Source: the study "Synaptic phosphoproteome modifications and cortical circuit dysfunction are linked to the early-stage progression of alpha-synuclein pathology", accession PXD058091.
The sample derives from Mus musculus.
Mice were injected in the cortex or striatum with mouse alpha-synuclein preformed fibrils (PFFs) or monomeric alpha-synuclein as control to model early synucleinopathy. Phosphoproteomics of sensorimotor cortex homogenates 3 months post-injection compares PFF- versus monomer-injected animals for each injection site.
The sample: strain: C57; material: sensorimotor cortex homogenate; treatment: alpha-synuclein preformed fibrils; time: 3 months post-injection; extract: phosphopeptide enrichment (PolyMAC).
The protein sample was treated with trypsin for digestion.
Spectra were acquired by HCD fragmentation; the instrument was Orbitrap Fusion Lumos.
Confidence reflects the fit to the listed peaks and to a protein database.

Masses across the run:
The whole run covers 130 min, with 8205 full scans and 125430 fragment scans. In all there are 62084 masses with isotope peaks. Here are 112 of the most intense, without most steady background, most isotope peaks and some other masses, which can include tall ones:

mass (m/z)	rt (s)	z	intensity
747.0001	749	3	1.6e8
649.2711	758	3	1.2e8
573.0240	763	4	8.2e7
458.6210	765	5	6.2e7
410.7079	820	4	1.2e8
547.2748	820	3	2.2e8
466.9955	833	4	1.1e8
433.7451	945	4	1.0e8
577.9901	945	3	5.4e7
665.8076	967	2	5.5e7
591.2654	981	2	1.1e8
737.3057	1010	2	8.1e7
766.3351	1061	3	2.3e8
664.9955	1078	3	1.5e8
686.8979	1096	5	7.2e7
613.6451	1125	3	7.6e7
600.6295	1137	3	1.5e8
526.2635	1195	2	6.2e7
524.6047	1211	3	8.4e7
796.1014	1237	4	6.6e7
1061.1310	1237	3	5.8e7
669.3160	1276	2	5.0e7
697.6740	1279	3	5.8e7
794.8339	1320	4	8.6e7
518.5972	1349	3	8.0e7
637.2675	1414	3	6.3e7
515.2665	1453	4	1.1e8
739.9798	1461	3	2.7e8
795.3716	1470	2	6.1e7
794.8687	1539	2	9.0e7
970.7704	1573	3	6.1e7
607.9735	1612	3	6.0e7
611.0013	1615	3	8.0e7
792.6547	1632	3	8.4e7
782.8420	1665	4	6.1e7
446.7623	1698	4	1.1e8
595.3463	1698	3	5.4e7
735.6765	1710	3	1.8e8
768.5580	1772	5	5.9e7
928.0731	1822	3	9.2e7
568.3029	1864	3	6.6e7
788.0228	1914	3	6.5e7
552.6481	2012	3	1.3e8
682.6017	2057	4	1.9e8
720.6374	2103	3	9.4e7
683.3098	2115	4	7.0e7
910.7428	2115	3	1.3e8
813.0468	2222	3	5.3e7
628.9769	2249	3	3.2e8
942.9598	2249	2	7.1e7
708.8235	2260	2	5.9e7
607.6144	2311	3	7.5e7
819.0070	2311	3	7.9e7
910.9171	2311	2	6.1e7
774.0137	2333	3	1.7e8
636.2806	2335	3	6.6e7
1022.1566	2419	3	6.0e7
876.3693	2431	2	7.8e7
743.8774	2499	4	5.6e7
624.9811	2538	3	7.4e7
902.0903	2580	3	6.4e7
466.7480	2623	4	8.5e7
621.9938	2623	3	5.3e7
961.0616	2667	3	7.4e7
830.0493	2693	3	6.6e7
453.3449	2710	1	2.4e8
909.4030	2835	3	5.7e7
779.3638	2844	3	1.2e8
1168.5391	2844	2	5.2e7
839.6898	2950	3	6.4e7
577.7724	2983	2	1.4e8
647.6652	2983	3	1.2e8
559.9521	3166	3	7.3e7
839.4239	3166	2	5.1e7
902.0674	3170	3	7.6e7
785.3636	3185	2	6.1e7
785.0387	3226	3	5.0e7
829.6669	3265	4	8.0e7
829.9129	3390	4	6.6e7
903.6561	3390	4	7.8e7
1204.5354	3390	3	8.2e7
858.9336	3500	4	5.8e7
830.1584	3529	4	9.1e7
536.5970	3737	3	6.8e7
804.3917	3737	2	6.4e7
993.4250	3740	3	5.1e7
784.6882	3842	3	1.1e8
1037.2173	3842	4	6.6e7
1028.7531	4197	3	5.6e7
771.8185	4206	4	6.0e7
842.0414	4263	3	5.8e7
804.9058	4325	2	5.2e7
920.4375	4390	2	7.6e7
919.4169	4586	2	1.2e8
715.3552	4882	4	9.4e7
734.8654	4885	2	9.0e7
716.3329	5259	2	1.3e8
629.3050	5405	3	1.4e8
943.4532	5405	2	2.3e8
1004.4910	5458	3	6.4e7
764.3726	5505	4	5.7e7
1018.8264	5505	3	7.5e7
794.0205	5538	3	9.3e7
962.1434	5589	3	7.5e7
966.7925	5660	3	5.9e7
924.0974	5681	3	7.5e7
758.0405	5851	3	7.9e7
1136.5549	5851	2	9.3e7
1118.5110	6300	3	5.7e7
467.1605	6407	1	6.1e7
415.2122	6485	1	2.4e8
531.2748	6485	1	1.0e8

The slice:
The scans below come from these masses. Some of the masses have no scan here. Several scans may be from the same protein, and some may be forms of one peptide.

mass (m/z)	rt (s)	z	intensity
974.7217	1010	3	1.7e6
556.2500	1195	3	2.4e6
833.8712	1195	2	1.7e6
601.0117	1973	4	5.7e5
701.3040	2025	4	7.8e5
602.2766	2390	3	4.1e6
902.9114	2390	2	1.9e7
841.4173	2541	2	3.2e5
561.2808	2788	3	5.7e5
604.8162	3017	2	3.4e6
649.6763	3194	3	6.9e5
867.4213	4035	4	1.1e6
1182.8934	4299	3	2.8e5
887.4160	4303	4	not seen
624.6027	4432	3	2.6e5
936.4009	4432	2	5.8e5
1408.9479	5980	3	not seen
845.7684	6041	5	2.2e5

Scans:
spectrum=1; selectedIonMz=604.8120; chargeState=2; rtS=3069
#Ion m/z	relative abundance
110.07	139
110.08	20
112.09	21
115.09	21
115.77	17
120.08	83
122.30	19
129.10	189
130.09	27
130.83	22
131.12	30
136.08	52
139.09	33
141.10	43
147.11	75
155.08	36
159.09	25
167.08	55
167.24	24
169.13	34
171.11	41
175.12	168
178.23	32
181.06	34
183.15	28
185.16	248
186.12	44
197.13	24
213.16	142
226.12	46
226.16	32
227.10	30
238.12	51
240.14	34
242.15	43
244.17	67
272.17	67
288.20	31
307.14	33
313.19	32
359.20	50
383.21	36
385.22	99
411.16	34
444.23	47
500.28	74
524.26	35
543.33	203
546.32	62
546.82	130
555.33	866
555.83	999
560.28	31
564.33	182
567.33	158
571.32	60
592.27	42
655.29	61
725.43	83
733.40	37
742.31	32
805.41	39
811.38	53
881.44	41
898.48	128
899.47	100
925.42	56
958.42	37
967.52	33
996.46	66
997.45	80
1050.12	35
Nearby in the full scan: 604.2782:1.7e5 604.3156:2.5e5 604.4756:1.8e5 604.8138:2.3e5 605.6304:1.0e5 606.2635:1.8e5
Proposed sequence: VLANGVLMS(ph)PK, 99%
Peak annotations:
ion	m/z
y1	147.11
y2	244.17
y3	411.16
y5	655.29
y7	811.38
y8	925.42
y9	996.46
b2	213.16
y1-H2O	129.10
y1-NH3	130.09
y3-H3PO4	313.19
y4-H3PO4	444.23
y9-H3PO4	898.48
a2	185.16
precursor-H3PO4(2+)	555.83

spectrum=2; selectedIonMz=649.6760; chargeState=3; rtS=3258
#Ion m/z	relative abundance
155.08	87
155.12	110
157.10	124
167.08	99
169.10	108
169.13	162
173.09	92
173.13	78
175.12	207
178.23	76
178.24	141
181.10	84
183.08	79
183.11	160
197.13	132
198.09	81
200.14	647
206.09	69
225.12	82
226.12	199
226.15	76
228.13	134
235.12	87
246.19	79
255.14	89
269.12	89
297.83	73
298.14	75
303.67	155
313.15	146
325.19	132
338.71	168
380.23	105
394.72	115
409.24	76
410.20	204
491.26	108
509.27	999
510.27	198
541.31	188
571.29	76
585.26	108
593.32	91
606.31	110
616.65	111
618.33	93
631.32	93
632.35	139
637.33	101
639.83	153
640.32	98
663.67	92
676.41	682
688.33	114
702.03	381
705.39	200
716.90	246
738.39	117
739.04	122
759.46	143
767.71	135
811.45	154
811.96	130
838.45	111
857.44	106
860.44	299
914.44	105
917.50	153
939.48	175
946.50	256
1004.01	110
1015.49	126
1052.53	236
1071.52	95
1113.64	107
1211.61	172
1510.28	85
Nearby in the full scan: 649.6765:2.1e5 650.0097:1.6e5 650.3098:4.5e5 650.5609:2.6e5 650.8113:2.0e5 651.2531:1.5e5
Proposed sequence: NLPPSGAVPVTGT(ph)PPHVVK, 98%
Peak annotations:
ion	m/z
y2	246.19
y3(2+)	173.13
y6	676.41
y6(2+)	338.71
y7	857.44
y8	914.44
y9	1015.49
y11	1211.61
y11(2+)	606.31
y17(2+)	860.44
b2	228.13
b3	325.19
b5	509.27
b7	637.33
y7-H3PO4	759.46
y7-H3PO4(2+)	380.23
y9-H3PO4	917.50
y11-H3PO4	1113.64
y17-H3PO4(2+)	811.45
b5-H2O	491.26
a2	200.14
int PSGA	313.15
int PPSGA	410.20

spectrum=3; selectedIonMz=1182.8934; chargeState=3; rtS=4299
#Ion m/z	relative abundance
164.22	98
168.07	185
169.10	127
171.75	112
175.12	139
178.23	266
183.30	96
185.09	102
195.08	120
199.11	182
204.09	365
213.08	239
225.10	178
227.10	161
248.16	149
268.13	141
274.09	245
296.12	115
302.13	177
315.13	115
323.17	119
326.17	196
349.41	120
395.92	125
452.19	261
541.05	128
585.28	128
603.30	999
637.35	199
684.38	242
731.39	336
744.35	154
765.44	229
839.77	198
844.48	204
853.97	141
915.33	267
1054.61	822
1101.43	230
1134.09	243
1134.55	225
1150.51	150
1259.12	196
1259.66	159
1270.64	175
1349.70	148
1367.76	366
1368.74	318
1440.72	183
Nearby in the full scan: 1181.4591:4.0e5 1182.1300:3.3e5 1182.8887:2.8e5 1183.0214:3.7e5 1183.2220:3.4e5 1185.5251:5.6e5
Proposed sequence: HSGTS(ph)PQASPALLTEEGS(ph)PTAPTDPILKPEETK, 30%; else HSGTS(ph)PQAS(ph)PALLTEEGSPTAPTDPILKPEETK, 25%; else HSGTSPQAS(ph)PALLTEEGS(ph)PTAPTDPILKPEETK, 5%; else HSGTS(ph)PQASPALLT(ph)EEGSPTAPTDPILKPEETK, 5%; else another sequence or form, 35%
Localization is not certain.
Peak annotations (first sequence):
ion	m/z
y2	248.16
y5	603.30
y6	731.39
y7	844.48
y9	1054.61
y12	1367.76
y12(2+)	684.38
y23(2+)	1259.12
b2	225.10
b11	1101.43
y5-H2O	585.28
b5-H3PO4	452.19
b9-H2O	915.33
int PA	169.10
int PT	199.11
int DP	213.08
int PE	227.10
int DPI	326.17
int PTDPIL	637.35

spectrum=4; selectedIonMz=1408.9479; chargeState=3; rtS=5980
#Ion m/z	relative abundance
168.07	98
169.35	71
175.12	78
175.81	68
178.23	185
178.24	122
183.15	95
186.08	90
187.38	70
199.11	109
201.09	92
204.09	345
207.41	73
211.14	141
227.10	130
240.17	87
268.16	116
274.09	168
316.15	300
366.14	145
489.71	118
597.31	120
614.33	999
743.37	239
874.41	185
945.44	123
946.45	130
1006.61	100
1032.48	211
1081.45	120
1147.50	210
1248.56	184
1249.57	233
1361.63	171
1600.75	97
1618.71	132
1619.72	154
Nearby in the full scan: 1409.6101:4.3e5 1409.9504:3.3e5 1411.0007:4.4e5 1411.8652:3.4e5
Proposed sequence: DVAGAS(ph)WGNVSGEEEEEEDGPAVLVEQLTDSAMEPTGPSR, 60%; else DVAGASWGNVS(ph)GEEEEEEDGPAVLVEQLTDSAMEPTGPSR, 30%
Localization is not certain.
Peak annotations (first sequence):
ion	m/z
y1	175.12
y6	614.33
y7	743.37
y8	874.41
y9	945.44
y10	1032.48
y11	1147.50
y12	1248.56
y13	1361.63
y6-NH3	597.31
y15-H2O	1600.75
int PT	199.11
int EP	227.10
int PAV	268.16
y9 iso1	946.45
y12 iso1	1249.57

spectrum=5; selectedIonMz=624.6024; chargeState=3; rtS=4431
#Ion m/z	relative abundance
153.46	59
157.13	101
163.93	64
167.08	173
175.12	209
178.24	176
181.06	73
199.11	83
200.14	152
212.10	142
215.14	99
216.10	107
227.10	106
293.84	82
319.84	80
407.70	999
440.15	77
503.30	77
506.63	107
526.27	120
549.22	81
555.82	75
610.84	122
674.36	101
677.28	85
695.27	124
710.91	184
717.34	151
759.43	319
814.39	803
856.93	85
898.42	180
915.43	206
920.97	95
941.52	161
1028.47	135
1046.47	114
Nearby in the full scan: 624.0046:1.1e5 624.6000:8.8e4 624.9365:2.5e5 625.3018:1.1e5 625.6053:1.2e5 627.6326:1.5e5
Proposed sequence: TAC(cam)TNFMMTPY(ph)VVTR, 90%
Peak annotations:
ion	m/z
y1	175.12
y5	717.34
y6	814.39
y6(2+)	407.70
y7	915.43
y8	1046.47
b6	695.27
y7-NH3	898.42
y8-H2O	1028.47
b6-H2O	677.28
int TP	199.11
int TN	216.10

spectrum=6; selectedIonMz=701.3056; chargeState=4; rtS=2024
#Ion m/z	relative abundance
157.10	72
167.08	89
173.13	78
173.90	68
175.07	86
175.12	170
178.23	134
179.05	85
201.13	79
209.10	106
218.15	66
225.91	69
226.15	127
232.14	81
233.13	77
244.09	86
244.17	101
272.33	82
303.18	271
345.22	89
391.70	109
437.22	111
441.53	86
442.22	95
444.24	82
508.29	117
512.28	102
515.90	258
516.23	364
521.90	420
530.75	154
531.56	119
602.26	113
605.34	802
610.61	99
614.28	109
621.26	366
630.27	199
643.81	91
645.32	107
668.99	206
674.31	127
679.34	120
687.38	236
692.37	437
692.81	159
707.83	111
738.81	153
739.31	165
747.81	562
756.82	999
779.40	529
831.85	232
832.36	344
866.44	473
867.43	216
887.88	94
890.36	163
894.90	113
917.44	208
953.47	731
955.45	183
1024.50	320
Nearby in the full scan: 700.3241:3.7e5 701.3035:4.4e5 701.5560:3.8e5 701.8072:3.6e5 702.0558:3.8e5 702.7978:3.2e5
Proposed sequence: ELGHC(cam)GGEAHGPGPSS(ph)PAASSSSPYLGR, 70%; else ELGHC(cam)GGEAHGPGPS(ph)SPAASSSSPYLGR, 15%
Localization is not certain.
Peak annotations (first sequence):
ion	m/z
y1	175.12
y2	232.14
y3	345.22
y4	508.29
y5	605.34
y5(2+)	303.18
y6	692.37
y7	779.40
y8	866.44
y9	953.47
y10	1024.50
b4	437.22
b13(2+)	630.27
b13-H2O(2+)	621.26
b16-H3PO4(2+)	756.82
int SS	175.07
int AH	209.10
int GGE	244.09

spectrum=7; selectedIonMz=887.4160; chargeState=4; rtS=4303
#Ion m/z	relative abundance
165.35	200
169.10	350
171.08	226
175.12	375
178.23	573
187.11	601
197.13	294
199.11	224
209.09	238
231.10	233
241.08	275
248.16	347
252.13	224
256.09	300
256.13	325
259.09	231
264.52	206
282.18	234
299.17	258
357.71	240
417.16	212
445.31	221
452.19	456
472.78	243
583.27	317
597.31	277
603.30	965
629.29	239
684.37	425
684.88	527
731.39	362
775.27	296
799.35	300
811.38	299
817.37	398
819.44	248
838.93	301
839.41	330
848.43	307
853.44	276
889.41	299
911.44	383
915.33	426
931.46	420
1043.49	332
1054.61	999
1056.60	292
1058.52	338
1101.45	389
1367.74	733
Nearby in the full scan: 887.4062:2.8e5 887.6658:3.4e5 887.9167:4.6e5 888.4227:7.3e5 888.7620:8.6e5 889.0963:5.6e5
Proposed sequence: HSGTS(ph)PQAS(ph)PALLTEEGSPTAPTDPILKPEETK, 50%; else HS(ph)GTSPQAS(ph)PALLTEEGSPTAPTDPILKPEETK, 15%; else HSGTS(ph)PQASPALLTEEGS(ph)PTAPTDPILKPEETK, 10%; else HSGT(ph)SPQAS(ph)PALLTEEGSPTAPTDPILKPEETK, 10%; else another sequence or form, 15%
Localization is not certain.
Peak annotations (first sequence):
ion	m/z
y2	248.16
y5	603.30
y6	731.39
y9	1054.61
y12	1367.74
y12(2+)	684.37
b7	775.27
b5-H3PO4	452.19
b9-H3PO4	915.33
int TEEG	417.16
int PTAPTD	583.27

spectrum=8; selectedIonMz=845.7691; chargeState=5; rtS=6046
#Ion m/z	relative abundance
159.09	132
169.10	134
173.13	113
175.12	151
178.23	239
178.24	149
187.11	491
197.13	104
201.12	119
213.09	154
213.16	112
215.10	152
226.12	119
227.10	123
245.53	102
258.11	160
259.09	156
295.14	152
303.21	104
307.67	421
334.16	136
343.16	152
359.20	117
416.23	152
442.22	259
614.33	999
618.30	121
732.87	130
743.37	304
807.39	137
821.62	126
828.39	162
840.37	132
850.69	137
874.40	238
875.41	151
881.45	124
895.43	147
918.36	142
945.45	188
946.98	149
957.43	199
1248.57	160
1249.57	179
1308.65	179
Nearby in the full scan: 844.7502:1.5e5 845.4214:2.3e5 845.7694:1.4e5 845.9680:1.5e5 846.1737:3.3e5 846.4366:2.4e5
Proposed sequence: DVAGAS(ph)WGNVSGEEEEEEDGPAVLVEQLTDSAMEPTGPSR, 55%; else DVAGASWGNVS(ph)GEEEEEEDGPAVLVEQLTDSAMEPTGPSR, 20%; else DVAGASWGNVSGEEEEEEDGPAVLVEQLTDS(ph)AMEPTGPSR, 10%; else DVAGASWGNVSGEEEEEEDGPAVLVEQLT(ph)DSAMEPTGPSR, 5%
Localization is not certain.
Peak annotations (first sequence):
ion	m/z
y1	175.12
y3	359.20
y4	416.23
y6	614.33
y6(2+)	307.67
y7	743.37
y9	945.45
y12	1248.57
b2	215.10
b4	343.16
b9-H3PO4	840.37
a2	187.11
int PA	169.10
int VL	213.16
int EP	227.10
int EQ	258.11
int EE	259.09
imm W	159.09
y12 iso1	1249.57

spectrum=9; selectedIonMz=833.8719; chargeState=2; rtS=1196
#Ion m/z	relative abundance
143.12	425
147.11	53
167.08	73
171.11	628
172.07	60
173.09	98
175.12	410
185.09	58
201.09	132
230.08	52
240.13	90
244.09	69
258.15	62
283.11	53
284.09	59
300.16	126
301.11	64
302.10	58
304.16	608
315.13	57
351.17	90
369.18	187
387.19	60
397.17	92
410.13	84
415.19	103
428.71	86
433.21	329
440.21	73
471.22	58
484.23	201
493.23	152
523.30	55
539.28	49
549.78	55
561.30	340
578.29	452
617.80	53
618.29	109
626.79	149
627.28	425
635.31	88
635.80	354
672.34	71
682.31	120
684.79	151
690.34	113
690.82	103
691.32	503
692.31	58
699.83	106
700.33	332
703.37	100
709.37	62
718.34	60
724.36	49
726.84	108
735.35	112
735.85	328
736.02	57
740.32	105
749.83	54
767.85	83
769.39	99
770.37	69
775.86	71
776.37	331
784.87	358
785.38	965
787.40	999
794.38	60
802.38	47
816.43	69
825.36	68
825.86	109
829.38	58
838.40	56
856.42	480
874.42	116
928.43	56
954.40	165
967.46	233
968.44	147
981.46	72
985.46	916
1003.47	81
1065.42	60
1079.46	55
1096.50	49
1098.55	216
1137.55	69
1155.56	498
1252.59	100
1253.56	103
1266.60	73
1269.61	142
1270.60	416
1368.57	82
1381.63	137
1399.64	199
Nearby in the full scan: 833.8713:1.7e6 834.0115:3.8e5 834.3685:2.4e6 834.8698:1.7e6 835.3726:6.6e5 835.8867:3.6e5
Proposed sequence: VAENGLES(ph)PEKEER, 99%
Peak annotations:
ion	m/z
y1	175.12
y2	304.16
y3	433.21
y4	561.30
y5	690.34
y6	787.40
y7	954.40
y10(2+)	627.28
b2	171.11
b3	300.16
b5	471.22
y3-H2O	415.19
y5-H2O	672.34
y6-H2O	769.39
y6-NH3	770.37
y7-H3PO4	856.42
y7-H3PO4(2+)	428.71
y8-H3PO4	985.46
y8-H2O	1065.42
y8-H3PO4(2+)	493.23
y9-H3PO4	1098.55
y9-H3PO4(2+)	549.78
y10-H3PO4	1155.56
y10-H3PO4(2+)	578.29
y11-H3PO4	1269.61
y11-H3PO4(2+)	635.31
y12-H3PO4(2+)	699.83
y13-H3PO4(2+)	735.35
b4-NH3	397.17
a2	143.12
precursor-NH3(2+)	825.36
int NG	172.07
int AE-CO	173.09
int AE	201.09
int EK-H2O	240.13
int EN	244.09
int EK	258.15
int ENG-H2O	283.11
int ENG	301.11
int AEN	315.13
int LES(ph)	410.13
precursor-NH3(2+) iso1	825.86

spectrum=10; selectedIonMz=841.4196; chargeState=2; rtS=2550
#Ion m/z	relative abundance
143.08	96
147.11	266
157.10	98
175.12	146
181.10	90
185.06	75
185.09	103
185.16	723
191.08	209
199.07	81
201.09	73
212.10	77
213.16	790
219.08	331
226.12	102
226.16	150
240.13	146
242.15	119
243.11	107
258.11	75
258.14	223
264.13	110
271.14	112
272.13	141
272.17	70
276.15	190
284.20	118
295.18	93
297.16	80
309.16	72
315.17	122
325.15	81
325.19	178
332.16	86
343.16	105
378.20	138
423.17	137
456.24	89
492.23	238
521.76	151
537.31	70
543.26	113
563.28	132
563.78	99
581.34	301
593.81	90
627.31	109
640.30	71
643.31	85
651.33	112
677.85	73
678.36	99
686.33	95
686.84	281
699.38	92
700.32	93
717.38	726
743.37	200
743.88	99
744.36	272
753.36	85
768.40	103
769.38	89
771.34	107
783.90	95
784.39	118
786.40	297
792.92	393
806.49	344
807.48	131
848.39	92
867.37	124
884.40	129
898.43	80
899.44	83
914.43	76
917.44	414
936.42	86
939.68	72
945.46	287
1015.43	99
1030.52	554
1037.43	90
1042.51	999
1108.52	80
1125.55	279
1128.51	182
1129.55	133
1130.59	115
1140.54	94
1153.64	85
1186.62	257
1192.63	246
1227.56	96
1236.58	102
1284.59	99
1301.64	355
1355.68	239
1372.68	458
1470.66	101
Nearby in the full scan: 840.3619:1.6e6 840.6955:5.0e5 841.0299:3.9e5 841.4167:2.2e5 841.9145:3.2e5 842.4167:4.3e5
Relative to scan 1, this peptide measures about 473.22 Da heavier. Recurring here: scan 1's b2 and y1. Shifted by that mass: that scan's y2 to 717.38 (y6 here), y5 to 1128.51 (y9 here), y7 to 1284.59 (y11 here).
Proposed sequence: VLANGVLMS(ph)PKSEEK, 99%
Peak annotations:
ion	m/z
y1	147.11
y2	276.15
y4	492.23
y6	717.38
y8	1015.43
y9	1128.51
y10	1227.56
y11	1284.59
b2	213.16
b3	284.20
y2-H2O	258.14
y6-H2O	699.38
y7-H3PO4	786.40
y8-H3PO4	917.44
y9-H3PO4	1030.52
y11-H3PO4	1186.62
y11-H3PO4(2+)	593.81
b6-NH3	537.31
a2	185.16
int ANG	243.11
int NGV	271.14

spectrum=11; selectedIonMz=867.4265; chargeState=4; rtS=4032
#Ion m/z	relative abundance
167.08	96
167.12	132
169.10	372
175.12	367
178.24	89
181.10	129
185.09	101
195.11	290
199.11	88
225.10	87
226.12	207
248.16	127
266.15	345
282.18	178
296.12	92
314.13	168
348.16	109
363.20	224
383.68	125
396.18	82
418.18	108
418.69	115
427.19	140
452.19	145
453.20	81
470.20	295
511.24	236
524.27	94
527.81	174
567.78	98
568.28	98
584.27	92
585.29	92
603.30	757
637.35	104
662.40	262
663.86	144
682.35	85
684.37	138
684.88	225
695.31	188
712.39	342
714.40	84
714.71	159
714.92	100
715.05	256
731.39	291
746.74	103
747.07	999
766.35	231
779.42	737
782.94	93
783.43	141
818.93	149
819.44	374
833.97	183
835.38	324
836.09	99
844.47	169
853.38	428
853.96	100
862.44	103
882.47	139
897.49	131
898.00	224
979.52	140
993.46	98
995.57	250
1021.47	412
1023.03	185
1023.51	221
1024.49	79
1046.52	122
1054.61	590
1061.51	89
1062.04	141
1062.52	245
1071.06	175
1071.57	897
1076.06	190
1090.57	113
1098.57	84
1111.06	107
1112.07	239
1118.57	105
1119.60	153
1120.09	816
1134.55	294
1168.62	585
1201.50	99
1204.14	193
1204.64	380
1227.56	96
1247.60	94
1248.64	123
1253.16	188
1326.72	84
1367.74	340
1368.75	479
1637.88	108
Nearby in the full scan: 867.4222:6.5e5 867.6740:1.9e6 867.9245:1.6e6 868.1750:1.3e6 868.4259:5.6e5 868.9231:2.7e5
Proposed sequence: HSGTSPQASPALLTEEGS(ph)PTAPTDPILKPEETK, 65%; else HSGTSPQASPALLT(ph)EEGSPTAPTDPILKPEETK, 30%
Localization is not certain.
Peak annotations (first sequence):
ion	m/z
y2	248.16
y5	603.30
y6	731.39
y7	844.47
y9	1054.61
y9(2+)	527.81
y12	1367.74
y12(2+)	684.37
y15(2+)	818.93
y30(3+)	1062.52
b2	225.10
b5	470.20
b7	695.31
b7(2+)	348.16
b8	766.35
b8(2+)	383.68
b9	853.38
b9(2+)	427.19
b11	1021.47
b11(2+)	511.24
b12	1134.55
b12(2+)	567.78
y5-H2O	585.29
b5-H2O	452.19
b9-H2O	835.38
b9-H2O(2+)	418.18
int PAL	282.18
int PTD-H2O	296.12
int PTD	314.13
int PTDPI	524.27
int PTDPIL	637.35
b12(2+) iso1	568.28
y12(2+) iso1	684.88
y12 iso1	1368.75

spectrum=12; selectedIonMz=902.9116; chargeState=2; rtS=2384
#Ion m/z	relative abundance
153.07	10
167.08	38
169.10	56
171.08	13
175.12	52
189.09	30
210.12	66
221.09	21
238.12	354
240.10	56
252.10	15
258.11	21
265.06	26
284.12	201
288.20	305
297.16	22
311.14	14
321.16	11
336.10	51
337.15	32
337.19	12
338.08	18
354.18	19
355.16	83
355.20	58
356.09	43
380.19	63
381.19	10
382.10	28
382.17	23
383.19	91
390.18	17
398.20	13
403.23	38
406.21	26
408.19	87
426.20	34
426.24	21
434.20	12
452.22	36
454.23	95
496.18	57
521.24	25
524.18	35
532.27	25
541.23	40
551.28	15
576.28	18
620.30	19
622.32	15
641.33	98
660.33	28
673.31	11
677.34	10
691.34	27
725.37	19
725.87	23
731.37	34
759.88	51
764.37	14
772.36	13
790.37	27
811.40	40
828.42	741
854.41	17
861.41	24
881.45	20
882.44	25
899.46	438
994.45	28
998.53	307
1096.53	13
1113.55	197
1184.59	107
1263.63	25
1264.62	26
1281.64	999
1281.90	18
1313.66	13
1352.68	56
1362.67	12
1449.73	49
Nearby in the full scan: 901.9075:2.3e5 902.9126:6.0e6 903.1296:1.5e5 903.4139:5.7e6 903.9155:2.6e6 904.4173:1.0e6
Proposed sequence: STS(ph)PAPADVAPAQEDLR, 98%
Peak annotations:
ion	m/z
y1	175.12
y2	288.20
y3	403.23
y4	532.27
y5	660.33
y6	731.37
y7	828.42
y8	899.46
y9	998.53
y10	1113.55
y11	1184.59
y12	1281.64
y12(2+)	641.33
y13	1352.68
y14	1449.73
y14(2+)	725.37
b2	189.09
b3	356.09
b5	524.18
y7-NH3	811.40
y8-H2O	881.45
y8-NH3	882.44
y10-NH3	1096.53
y12-H2O	1263.63
y12-NH3	1264.62
y15-H3PO4(2+)	759.88
b2-H2O	171.08
b3-H3PO4	258.11
b3-H2O	338.08
b4-H3PO4	355.16
b5-H3PO4	426.20
a5	496.18
int PA	169.10
int S(ph)P	265.06
int PAD	284.12
int PAQ	297.16
int S(ph)PA	336.10
int PAPA	337.19
int PADV	383.19
int PAPAD	452.22
int PADVA	454.23
int PAQED	541.23
int PAPADV	551.28
y14(2+) iso1	725.87

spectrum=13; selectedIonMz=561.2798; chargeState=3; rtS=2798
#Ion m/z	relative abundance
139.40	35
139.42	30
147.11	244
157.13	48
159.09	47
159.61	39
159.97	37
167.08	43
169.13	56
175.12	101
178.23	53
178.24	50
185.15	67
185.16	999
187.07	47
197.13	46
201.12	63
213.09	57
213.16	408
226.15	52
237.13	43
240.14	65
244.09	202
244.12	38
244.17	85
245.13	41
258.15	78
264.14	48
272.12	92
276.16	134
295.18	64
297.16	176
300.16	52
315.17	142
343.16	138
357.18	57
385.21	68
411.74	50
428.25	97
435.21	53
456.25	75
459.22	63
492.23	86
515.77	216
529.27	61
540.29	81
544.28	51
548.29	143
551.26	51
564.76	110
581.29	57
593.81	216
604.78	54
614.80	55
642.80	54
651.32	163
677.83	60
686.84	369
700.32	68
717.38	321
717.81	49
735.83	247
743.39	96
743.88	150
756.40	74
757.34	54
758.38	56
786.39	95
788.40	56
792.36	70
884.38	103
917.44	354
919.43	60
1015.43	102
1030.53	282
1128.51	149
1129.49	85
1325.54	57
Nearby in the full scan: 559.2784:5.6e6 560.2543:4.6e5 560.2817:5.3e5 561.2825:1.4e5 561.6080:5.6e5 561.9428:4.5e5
Same neutral mass as scan 10, in a different charge state, but 4 min later. The peaks in common include scan 10's b2, y1, y2, y4, y6, y8 and y9.
Proposed sequence: VLANGVLMS(ph)PKSEEK, 99%
Peak annotations:
ion	m/z
y1	147.11
y2	276.16
y4	492.23
y6	717.38
y7	884.38
y8	1015.43
y9	1128.51
y9(2+)	564.76
y11(2+)	642.80
b2	213.16
y2-H2O	258.15
y7-H3PO4	786.39
y8-H3PO4	917.44
y8-H3PO4(2+)	459.22
y9-H3PO4	1030.53
y9-H3PO4(2+)	515.77
y11-H3PO4(2+)	593.81
a2	185.16
int PK	226.15
int LM	245.13

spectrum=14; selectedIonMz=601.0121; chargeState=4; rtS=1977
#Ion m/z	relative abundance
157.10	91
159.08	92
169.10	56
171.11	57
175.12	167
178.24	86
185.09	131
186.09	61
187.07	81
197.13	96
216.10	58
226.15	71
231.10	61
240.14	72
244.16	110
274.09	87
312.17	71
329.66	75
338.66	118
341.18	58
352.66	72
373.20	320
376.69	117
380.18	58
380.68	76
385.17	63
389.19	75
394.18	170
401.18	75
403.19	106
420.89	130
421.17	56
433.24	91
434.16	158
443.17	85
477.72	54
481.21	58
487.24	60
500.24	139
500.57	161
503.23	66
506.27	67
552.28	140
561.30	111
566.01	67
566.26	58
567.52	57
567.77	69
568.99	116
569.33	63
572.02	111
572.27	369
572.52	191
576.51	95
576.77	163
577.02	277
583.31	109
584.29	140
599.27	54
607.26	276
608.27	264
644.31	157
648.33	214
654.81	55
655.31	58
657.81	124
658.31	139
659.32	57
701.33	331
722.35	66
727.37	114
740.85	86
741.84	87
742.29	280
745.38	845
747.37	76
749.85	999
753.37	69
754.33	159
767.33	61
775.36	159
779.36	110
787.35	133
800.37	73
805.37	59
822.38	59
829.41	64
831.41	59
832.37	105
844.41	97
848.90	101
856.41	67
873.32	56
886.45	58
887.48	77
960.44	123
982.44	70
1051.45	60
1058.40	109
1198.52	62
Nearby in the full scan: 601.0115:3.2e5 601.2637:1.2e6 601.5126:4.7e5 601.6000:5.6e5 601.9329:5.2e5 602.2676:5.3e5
Proposed sequence: ERDHS(ph)PTPSVFNSDEERYR, 98%
Peak annotations:
ion	m/z
y1	175.12
y4(2+)	312.17
y5(2+)	376.69
y7(2+)	477.72
y9(2+)	608.27
y10(2+)	657.81
y11(2+)	701.33
y12(2+)	749.85
y12(3+)	500.24
y13(2+)	800.37
y14(2+)	848.90
b3	401.18
y8-NH3	1051.45
y9-NH3	1198.52
y9-H2O(2+)	599.27
y12-H2O(2+)	740.85
b5-H3PO4	607.26
b6-H3PO4(2+)	352.66
b7-H3PO4(2+)	403.19
b7-H2O(2+)	443.17
precursor-H3PO4(4+)	576.51
y12(3+) iso1	500.57
precursor-H3PO4(4+) iso1	576.77
precursor-H3PO4(4+) iso2	577.02
y10(2+) iso1	658.31

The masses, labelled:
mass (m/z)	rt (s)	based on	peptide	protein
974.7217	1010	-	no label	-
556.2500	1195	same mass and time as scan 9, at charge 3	VAENGLES(ph)PEKEER	Lmtk3
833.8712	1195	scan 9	VAENGLES(ph)PEKEER	Lmtk3
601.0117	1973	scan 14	ERDHS(ph)PTPSVFNSDEERYR	Fip1l1
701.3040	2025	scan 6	ELGHC(cam)GGEAHGPGPSS(ph)PAASSSSPYLGR (site uncertain)	Lmtk2
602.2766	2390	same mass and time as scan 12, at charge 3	STS(ph)PAPADVAPAQEDLR	G3bp1
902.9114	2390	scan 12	STS(ph)PAPADVAPAQEDLR	G3bp1
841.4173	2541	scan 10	VLANGVLMS(ph)PKSEEK	Lmtk3
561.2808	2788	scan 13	VLANGVLMS(ph)PKSEEK	Lmtk3
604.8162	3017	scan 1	VLANGVLMS(ph)PK	Lmtk3
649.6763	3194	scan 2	NLPPSGAVPVTGT(ph)PPHVVK	G3bp1
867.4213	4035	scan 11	HSGTSPQASPALLTEEGS(ph)PTAPTDPILKPEETK (site uncertain)	Lmtk2
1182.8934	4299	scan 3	HSGTS(ph)PQASPALLTEEGS(ph)PTAPTDPILKPEETK (only a guess)	Lmtk2, if the peptide is right
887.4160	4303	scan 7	HSGTS(ph)PQAS(ph)PALLTEEGSPTAPTDPILKPEETK (uncertain)	Lmtk2, if the peptide is right
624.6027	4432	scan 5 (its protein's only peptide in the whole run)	TAC(cam)TNFMMTPY(ph)VVTR	Mapk9 (rests on one peptide)
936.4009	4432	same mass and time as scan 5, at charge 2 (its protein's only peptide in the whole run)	TAC(cam)TNFMMTPY(ph)VVTR	Mapk9 (rests on one peptide)
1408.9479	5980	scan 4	DVAGAS(ph)WGNVSGEEEEEEDGPAVLVEQLTDSAMEPTGPSR (site uncertain)	Gnl1
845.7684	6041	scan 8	DVAGAS(ph)WGNVSGEEEEEEDGPAVLVEQLTDSAMEPTGPSR (site uncertain)	Gnl1

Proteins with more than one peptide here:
- Scans 1, 9, 10 and 13: 3 peptides of Serine/threonine-protein kinase LMTK3 (Lmtk3, Q5XJV6). These scans cover residues 940-953 and 969-983 of its 1424 residues.
- Scans 2 and 12: 2 peptides of Ras GTPase-activating protein-binding protein 1 (G3bp1, P97855). These scans cover residues 229-245 and 256-274 of its 465 residues.
- Scans 6 and 11: 2 peptides of Serine/threonine-protein kinase LMTK2 (Lmtk2, Q3TYD6). These scans cover residues 780-812 and 1344-1371 of its 1471 residues. Scans 3 and 7 may belong here too.